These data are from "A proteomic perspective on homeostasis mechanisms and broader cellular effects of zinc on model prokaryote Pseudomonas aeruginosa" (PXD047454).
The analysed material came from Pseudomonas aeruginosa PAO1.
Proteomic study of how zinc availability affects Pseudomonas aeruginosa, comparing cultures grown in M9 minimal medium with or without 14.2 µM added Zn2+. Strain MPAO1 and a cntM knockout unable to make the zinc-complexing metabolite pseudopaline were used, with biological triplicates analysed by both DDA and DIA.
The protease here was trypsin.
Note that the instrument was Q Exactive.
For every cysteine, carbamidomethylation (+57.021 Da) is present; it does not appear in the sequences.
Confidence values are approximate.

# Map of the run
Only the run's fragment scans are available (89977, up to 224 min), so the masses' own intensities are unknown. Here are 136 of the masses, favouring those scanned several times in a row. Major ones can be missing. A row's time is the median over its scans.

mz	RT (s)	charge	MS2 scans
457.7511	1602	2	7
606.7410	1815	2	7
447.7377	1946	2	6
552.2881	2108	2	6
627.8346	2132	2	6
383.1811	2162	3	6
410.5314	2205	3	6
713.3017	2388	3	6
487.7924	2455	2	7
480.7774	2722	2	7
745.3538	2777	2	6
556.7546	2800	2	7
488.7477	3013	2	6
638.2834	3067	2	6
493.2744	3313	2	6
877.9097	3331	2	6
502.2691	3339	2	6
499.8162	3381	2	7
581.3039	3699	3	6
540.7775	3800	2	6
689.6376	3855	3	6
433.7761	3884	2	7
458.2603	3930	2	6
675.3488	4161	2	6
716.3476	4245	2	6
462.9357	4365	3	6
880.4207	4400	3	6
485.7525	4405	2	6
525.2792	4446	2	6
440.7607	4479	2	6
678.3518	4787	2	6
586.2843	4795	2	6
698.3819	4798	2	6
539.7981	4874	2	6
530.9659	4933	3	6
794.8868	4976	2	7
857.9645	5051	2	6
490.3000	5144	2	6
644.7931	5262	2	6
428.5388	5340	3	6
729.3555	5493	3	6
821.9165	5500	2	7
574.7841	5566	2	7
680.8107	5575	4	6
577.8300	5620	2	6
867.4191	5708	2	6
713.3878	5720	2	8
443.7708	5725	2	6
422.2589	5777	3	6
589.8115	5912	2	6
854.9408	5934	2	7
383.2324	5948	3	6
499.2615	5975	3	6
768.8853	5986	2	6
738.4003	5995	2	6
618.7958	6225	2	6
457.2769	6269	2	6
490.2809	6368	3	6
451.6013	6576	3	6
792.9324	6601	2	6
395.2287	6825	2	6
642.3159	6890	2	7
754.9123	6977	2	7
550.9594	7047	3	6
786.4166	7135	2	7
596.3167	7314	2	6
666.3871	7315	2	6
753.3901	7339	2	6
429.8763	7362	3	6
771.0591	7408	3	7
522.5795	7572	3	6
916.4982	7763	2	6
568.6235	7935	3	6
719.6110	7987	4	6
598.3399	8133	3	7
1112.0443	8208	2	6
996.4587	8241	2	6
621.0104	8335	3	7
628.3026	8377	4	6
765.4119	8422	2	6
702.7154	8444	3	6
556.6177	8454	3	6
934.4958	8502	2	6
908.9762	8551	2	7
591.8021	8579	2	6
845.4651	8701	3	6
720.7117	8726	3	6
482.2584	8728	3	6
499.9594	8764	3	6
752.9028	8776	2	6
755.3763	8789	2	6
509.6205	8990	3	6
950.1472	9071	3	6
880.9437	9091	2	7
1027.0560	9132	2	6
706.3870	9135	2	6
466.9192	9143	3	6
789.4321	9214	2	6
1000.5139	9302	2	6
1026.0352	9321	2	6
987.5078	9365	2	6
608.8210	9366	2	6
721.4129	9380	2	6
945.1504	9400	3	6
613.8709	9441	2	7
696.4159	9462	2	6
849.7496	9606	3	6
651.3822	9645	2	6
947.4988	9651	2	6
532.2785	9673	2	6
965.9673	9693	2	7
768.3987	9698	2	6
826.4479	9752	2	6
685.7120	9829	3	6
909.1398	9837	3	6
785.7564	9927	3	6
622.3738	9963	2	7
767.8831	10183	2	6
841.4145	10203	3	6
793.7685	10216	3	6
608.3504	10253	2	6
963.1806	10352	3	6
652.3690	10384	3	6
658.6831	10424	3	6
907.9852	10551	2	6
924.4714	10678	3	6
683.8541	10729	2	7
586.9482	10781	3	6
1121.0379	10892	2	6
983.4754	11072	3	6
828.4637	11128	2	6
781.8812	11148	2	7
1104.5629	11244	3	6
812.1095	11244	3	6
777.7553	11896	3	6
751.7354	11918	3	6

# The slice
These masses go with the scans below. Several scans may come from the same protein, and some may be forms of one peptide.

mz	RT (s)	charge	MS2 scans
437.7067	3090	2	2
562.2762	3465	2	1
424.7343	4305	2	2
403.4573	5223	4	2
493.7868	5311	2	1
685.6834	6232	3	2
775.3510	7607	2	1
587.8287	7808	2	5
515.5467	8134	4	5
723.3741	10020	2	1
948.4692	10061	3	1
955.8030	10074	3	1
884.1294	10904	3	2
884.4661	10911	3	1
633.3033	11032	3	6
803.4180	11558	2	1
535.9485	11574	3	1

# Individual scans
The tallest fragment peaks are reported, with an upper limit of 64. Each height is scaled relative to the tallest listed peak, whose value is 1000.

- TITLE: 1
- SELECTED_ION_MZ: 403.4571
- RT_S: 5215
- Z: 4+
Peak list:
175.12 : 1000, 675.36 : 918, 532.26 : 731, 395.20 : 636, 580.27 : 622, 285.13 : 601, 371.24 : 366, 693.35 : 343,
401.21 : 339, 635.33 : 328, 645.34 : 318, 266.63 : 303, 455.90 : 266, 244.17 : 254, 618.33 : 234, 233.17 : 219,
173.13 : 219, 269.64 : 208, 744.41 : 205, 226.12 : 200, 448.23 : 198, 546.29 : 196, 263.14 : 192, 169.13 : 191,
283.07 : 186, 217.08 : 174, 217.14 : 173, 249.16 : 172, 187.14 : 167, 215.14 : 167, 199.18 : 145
Peak labels: 175.12 = y1, 395.20 = y3, 532.26 = y4, 266.63 = y4^2+, 645.34 = y5, 744.41 = y6
Leading candidate: VFHEEPQVLHYGR, 90%

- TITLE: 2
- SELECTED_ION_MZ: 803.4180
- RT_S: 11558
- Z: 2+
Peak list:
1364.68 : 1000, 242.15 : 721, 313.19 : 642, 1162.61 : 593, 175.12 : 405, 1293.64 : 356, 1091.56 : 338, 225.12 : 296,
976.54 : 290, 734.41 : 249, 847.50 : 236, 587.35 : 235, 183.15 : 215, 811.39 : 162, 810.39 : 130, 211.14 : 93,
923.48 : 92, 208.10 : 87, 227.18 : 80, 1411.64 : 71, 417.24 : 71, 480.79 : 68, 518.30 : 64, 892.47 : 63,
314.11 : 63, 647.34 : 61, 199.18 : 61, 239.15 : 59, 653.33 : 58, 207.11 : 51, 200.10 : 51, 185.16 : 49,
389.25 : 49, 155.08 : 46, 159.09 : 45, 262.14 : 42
Peak labels: 175.12 = y1, 417.24 = y3, 587.35 = y5, 734.41 = y6, 847.50 = y7, 976.54 = y8, 1091.56 = y9, 1162.61 = y10, 1293.64 = y11, 1364.68 = y12, 242.15 = b2, 313.19 = b3, 225.12 = b2-NH3, 199.18 = internal LI-CO, 200.10 = internal QA, 227.18 = internal LI
Leading candidate: LQAMADELFGLIER, 99%

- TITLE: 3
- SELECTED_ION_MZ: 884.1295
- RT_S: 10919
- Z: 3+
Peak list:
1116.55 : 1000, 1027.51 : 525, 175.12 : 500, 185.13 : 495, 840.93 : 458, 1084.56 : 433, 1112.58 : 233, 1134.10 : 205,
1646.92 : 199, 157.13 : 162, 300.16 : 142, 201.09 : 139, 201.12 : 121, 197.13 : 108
Peak labels: 175.12 = y1, 1116.55 = y10, 840.93 = y15^2+, 1027.51 = y18^2+, 185.13 = b2, 157.13 = a2, 201.09 = internal AE, 201.12 = internal VT, 300.16 = internal AEV
Leading candidate: LAAEVLEMIGEHIKPGVTTEELDR, 60%

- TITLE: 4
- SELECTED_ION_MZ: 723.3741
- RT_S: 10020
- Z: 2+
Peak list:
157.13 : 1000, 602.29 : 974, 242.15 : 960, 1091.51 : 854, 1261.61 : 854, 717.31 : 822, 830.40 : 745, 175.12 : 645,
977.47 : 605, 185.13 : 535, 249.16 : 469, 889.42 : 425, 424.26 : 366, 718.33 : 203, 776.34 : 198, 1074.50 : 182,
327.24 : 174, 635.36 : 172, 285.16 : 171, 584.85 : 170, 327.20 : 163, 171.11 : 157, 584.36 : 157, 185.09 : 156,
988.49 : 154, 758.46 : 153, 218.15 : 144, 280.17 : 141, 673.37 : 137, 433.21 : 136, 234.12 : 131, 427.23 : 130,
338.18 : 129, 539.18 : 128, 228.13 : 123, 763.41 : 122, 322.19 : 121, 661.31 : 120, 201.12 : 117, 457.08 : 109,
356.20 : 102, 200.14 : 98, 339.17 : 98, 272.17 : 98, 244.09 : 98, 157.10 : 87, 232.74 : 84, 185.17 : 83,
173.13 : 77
Peak labels: 175.12 = y1, 338.18 = y2, 602.29 = y4, 717.31 = y5, 830.40 = y6, 977.47 = y7, 1091.51 = y8, 1261.61 = y10, 185.13 = b2, 242.15 = b3, 1074.50 = y8-NH3, 157.13 = a2, 171.11 = internal IG, 200.14 = internal LN-CO, 228.13 = internal LN, 285.16 = internal GLN
Leading candidate: AIGLNFIDTYYR, 99%
Probable co-eluting peptide: VVQVGDEVEVQVLDIDEER, charge 3, m/z 724.03; its peaks: 327.20 = b3, 776.34 = y6, 889.42 = y7, 988.49 = y8

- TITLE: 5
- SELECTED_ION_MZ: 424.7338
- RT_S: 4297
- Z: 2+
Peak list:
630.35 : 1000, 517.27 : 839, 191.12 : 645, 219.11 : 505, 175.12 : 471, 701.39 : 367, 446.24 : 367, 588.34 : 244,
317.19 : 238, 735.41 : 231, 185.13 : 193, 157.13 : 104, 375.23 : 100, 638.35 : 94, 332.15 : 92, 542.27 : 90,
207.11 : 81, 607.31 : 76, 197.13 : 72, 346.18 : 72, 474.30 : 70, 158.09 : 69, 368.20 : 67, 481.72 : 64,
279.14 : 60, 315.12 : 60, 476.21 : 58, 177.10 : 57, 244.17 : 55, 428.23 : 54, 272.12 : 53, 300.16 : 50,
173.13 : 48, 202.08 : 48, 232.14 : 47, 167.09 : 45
Peak labels: 175.12 = y1, 317.19 = y3, 446.24 = y4, 517.27 = y5, 630.35 = y6, 701.39 = y7, 219.11 = b2, 158.09 = y1-NH3, 300.16 = y3-NH3, 428.23 = y4-H2O, 191.12 = a2, 157.13 = internal AL-CO, 185.13 = internal AL, 272.12 = internal AEA
Leading candidate: FALAEAAR, 99%

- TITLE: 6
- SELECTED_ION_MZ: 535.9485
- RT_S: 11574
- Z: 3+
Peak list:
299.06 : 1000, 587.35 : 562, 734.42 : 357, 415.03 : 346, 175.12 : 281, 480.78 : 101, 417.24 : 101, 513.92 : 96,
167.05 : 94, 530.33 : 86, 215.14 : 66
Same neutral mass as scan 2, at another charge and at about the same time. Shared peaks include scan 2's y1, y3, y5 and y6.
Peak labels: 175.12 = y1, 417.24 = y3, 530.33 = y4, 587.35 = y5, 734.42 = y6
Leading candidate: LQAMADELFGLIER, 90%

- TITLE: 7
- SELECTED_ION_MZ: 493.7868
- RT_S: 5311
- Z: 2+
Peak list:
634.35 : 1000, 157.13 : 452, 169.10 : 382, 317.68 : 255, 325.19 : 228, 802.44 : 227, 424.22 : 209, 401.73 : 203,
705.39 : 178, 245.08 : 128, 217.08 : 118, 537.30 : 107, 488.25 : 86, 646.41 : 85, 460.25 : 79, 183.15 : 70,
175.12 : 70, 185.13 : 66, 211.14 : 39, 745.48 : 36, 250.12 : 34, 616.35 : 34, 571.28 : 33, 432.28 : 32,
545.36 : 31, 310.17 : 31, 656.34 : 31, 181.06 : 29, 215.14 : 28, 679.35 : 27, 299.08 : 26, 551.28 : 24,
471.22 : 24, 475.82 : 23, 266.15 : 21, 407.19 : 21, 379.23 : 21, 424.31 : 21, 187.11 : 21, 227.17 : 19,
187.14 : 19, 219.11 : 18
Peak labels: 310.17 = y2, 424.22 = y3, 537.30 = y4, 634.35 = y5, 317.68 = y5^2+, 705.39 = y6, 802.44 = y7, 401.73 = y7^2+, 185.13 = b2, 407.19 = y3-NH3, 157.13 = a2, 169.10 = internal PA, 183.15 = internal IP-CO, 211.14 = internal IP, 266.15 = internal PAP, 325.19 = internal PLN, 379.23 = internal IPAP, 488.25 = internal PLNY, 656.34 = internal PAPLNY
Leading candidate: AIPAPLNYK, 99%

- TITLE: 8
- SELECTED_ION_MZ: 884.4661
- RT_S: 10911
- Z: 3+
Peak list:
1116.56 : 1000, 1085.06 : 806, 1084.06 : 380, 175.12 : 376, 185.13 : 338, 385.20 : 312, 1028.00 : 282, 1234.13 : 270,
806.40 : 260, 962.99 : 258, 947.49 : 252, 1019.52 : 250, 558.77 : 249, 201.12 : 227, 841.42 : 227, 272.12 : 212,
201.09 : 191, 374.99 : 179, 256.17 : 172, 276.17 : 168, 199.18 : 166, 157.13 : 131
Peak labels: 175.12 = y1, 1116.56 = y10, 558.77 = y10^2+, 962.99 = y17^2+, 1084.06 = y19^2+, 185.13 = b2, 256.17 = b3, 385.20 = b4, 157.13 = a2, 201.09 = internal AE, 201.12 = internal VT, 272.12 = internal AAE
Leading candidate: LAAEVLEMIGEHIKPGVTTEELDR via the M+1 peak, 90%

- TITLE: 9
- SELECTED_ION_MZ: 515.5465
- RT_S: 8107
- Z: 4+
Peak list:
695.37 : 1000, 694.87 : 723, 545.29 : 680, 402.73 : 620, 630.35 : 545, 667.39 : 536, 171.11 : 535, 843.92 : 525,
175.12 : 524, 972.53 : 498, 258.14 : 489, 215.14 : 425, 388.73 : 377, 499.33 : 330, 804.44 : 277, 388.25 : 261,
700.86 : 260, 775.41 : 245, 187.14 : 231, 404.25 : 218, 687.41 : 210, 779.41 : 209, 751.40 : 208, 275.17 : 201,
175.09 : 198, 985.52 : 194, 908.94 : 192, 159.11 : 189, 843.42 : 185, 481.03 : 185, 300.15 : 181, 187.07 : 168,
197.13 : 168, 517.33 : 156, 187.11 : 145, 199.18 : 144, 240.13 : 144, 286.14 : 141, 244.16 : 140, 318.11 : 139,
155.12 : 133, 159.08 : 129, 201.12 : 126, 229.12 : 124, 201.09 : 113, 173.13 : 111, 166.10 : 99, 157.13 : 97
Peak labels: 275.17 = y2, 388.25 = y3, 687.41 = y6, 972.53 = y9, 171.11 = b2, 258.14 = b3, 630.35 = b13^2+, 240.13 = b3-H2O, 286.14 = internal LGD, 300.15 = internal IGE
Leading candidate: GISVVRPGAHLGDIGEIIQK, 90%

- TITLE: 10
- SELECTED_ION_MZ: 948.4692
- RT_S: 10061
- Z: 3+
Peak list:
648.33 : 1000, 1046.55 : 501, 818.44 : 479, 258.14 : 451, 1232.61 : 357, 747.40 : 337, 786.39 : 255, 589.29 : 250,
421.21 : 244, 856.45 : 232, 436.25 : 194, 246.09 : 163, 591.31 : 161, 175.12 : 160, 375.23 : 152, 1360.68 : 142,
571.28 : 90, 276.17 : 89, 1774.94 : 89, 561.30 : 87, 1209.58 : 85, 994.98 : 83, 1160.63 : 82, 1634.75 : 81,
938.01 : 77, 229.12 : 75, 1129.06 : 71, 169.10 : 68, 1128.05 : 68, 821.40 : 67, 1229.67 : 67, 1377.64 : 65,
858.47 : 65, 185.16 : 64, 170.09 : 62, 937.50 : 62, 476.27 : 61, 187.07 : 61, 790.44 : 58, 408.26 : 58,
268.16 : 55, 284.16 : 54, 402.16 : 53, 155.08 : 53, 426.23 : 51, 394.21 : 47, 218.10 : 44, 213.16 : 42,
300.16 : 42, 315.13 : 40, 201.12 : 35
Peak labels: 175.12 = y1, 276.17 = y2, 375.23 = y3, 591.31 = y5, 648.33 = y6, 747.40 = y7, 818.44 = y8, 1046.55 = y10, 1232.61 = y12, 1360.68 = y14, 1128.05 = y24^2+, 258.14 = b3, 421.21 = b4, 589.29 = b6, 856.45 = b9, 571.28 = b6-H2O, 561.30 = a6, 155.08 = internal PG, 169.10 = internal PA, 187.07 = internal EG, 201.12 = internal VT, 229.12 = internal EV, 268.16 = internal PGL, 300.16 = internal VEA, 315.13 = internal EGAG, 436.25 = internal PAPGL
Leading candidate: SGLYPAPGLPSGLGSEGAGEVEAVGSEVTR, 90%

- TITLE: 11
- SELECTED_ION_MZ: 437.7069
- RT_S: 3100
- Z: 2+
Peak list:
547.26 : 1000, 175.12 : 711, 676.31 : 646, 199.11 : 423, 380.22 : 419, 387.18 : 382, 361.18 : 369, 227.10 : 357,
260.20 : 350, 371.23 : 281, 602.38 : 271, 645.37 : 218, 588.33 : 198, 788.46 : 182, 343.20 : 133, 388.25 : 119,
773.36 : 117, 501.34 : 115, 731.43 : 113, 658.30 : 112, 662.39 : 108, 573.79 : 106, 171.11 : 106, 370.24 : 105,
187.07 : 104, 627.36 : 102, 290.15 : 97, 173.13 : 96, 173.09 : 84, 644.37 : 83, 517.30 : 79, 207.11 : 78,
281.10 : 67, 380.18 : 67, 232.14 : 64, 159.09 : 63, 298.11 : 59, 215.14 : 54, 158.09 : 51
Peak labels: 175.12 = y1, 290.15 = y2, 361.18 = y3, 547.26 = y4, 676.31 = y5, 773.36 = y6, 387.18 = y6^2+, 199.11 = b2, 158.09 = y1-NH3, 658.30 = y5-H2O, 171.11 = a2, 187.07 = internal AD, 227.10 = internal PE, 159.09 = immonium W
Leading candidate: TPEWADR, 99%

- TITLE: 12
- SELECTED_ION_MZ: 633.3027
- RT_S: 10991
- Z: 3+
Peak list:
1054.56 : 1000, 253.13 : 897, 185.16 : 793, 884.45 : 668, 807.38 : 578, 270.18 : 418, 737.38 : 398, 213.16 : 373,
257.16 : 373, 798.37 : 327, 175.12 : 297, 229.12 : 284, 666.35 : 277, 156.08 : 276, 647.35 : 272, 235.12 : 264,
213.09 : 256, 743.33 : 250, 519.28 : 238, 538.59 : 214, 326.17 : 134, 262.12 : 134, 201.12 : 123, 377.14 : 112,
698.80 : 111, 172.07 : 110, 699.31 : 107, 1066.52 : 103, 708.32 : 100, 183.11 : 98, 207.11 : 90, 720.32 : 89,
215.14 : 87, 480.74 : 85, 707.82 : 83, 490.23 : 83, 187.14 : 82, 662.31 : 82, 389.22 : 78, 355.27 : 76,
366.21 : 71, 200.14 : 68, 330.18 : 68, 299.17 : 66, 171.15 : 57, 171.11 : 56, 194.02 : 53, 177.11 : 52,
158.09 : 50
Peak labels: none made
Leading candidate: unidentified
A peptide near this m/z would explain some peaks: VLGLFAFGDSLK, charge 2, m/z 633.86; its peaks: 213.16 = b2, 270.18 = b3, 519.28 = y5, 666.35 = y6, 737.38 = y7, 884.45 = y8, 1054.56 = y10

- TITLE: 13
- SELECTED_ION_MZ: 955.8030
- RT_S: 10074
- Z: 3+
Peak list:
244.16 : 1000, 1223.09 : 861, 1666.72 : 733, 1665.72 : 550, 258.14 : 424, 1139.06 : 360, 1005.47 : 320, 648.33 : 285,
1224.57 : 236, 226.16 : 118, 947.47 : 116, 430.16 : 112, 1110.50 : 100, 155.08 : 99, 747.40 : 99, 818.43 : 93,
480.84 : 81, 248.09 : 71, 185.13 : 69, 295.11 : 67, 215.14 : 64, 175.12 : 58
Peak labels: 175.12 = y1, 648.33 = y6, 747.40 = y7, 818.43 = y8, 947.47 = y9, 1005.47 = y21^2+, 1139.06 = y24^2+, 1223.09 = y26^2+, 258.14 = b3, 155.08 = internal PG
Leading candidate: SGLYPAPGLPSGLGSEGAGEVEAVGSEVTR with a sodium ion in place of a proton (+21.982 Da); the site is not settled, 40%

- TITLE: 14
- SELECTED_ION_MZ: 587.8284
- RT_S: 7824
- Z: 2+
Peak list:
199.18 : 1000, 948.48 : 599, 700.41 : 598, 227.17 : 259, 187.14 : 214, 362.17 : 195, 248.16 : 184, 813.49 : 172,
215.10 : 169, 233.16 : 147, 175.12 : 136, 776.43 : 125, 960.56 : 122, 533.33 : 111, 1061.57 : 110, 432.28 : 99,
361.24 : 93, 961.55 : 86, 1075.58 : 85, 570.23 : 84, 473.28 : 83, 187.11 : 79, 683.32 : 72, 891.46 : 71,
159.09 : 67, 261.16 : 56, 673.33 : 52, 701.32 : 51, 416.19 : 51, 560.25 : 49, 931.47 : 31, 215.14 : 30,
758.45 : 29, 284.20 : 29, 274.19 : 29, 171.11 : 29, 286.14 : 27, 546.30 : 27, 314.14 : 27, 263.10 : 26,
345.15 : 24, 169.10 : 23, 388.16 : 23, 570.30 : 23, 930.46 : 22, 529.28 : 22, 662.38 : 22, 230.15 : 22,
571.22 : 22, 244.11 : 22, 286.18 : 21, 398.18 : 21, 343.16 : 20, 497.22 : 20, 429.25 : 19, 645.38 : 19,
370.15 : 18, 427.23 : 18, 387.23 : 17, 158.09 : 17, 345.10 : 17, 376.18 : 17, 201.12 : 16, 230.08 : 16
Peak labels: 248.16 = y2, 361.24 = y3, 432.28 = y4, 533.33 = y5, 776.43 = y7, 891.46 = y8, 948.48 = y9, 1061.57 = y10, 227.17 = b2, 284.20 = b3, 230.15 = y2-H2O, 930.46 = y9-H2O, 931.47 = y9-NH3, 199.18 = a2, 171.11 = internal LG, 187.14 = internal IT-CO, 215.14 = internal IT, 230.08 = internal GDG, 244.11 = internal GW, 286.14 = internal LGD, 286.18 = internal TAI, 343.16 = internal LGDG, 345.15 = internal GWT, 416.19 = internal GWTA, 159.09 = immonium W
Leading candidate: LLGDGWTAITK, 99%
Probable co-eluting peptide: VDFILNAQVR, charge 2, m/z 587.83; its peaks: 175.12 = y1, 215.10 = b2, 274.19 = y2, 362.17 = b3, 473.28 = y4, 700.41 = y6, 813.49 = y7, 960.56 = y8, 1075.58 = y9

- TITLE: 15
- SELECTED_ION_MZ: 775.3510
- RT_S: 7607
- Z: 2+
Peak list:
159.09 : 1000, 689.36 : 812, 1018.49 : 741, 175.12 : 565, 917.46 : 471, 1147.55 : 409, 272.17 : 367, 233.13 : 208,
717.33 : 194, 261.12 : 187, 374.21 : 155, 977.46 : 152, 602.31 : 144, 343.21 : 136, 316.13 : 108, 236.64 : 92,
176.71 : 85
Peak labels: 175.12 = y1, 272.17 = y2, 343.21 = y3, 602.31 = y5, 717.33 = y6, 917.46 = y8, 1018.49 = y9, 1147.55 = y10, 316.13 = internal WE, 159.09 = immonium W
Leading candidate: DTWETSLDCVAPR, 99%

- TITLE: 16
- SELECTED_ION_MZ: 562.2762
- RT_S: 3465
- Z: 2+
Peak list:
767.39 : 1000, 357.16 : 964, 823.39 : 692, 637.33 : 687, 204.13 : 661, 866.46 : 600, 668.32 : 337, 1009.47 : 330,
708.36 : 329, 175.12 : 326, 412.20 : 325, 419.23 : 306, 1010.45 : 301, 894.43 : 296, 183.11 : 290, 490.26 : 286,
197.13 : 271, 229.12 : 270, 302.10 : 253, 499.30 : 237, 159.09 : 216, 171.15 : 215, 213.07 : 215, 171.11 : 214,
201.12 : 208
Peak labels: 204.13 = y2, 668.32 = y6, 767.39 = y7, 866.46 = y8, 357.16 = b3
Leading candidate: CPVVYDSVGK, 90%
Probable co-eluting peptide: IDGEAFAGGSAK, charge 2, m/z 561.77; its peaks: 229.12 = b2, 419.23 = y5, 490.26 = y6, 637.33 = y7, 708.36 = y8, 894.43 = y10

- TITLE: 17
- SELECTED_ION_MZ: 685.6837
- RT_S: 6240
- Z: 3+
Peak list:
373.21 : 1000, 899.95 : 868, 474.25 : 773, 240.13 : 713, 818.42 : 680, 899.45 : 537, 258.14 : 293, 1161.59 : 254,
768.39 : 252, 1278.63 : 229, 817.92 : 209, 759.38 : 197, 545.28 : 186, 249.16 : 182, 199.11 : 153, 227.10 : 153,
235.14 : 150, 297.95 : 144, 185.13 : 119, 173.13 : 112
Peak labels: 373.21 = y3, 474.25 = y4, 1278.63 = y12, 768.39 = y14^2+, 817.92 = y15^2+, 899.45 = y16^2+, 258.14 = b3, 759.38 = y14-H2O^2+, 240.13 = b3-H2O, 199.11 = internal PT, 227.10 = internal PE, 899.95 = y16^2+ iso1
Leading candidate: GSLYVTRPTLGSYADTPEK, 90%

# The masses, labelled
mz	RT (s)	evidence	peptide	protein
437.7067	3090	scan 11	TPEWADR	map
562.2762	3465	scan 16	CPVVYDSVGK	qor
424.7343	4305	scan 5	FALAEAAR	qor
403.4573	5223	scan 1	VFHEEPQVLHYGR	map
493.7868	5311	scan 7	AIPAPLNYK	map
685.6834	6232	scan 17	GSLYVTRPTLGSYADTPEK	qor
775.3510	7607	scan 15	DTWETSLDCVAPR	qor
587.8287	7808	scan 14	LLGDGWTAITK	map
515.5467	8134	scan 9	GISVVRPGAHLGDIGEIIQK	map
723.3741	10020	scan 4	AIGLNFIDTYYR	qor
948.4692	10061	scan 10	SGLYPAPGLPSGLGSEGAGEVEAVGSEVTR	qor
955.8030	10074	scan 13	SGLYPAPGLPSGLGSEGAGEVEAVGSEVTR plus a sodium ion in place of a proton (+21.982 Da), site not determined (only a guess)	qor, if the peptide is right
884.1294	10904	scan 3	LAAEVLEMIGEHIKPGVTTEELDR (uncertain)	map, if the peptide is right
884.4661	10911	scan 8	LAAEVLEMIGEHIKPGVTTEELDR via the M+1 peak	map
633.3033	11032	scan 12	unlabelled	-
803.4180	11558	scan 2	LQAMADELFGLIER	qor
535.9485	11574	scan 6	LQAMADELFGLIER	qor

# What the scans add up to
- Scans 1, 7, 8, 9, 11 and 14: 6 peptides of Methionine aminopeptidase (map, Q9HXY1). These scans cover residues 20-43, 55-63, 117-123, 135-154, 175-187 and 215-225 of its 261 residues. Scan 3 may belong here too.
- Scans 2, 4, 5, 6, 10, 15, 16 and 17: 7 peptides of Quinone oxidoreductase (qor, P43903). These scans cover residues 37-78, 210-232, 257-289 and 300-307 of its 325 residues. Scan 13 may belong here too.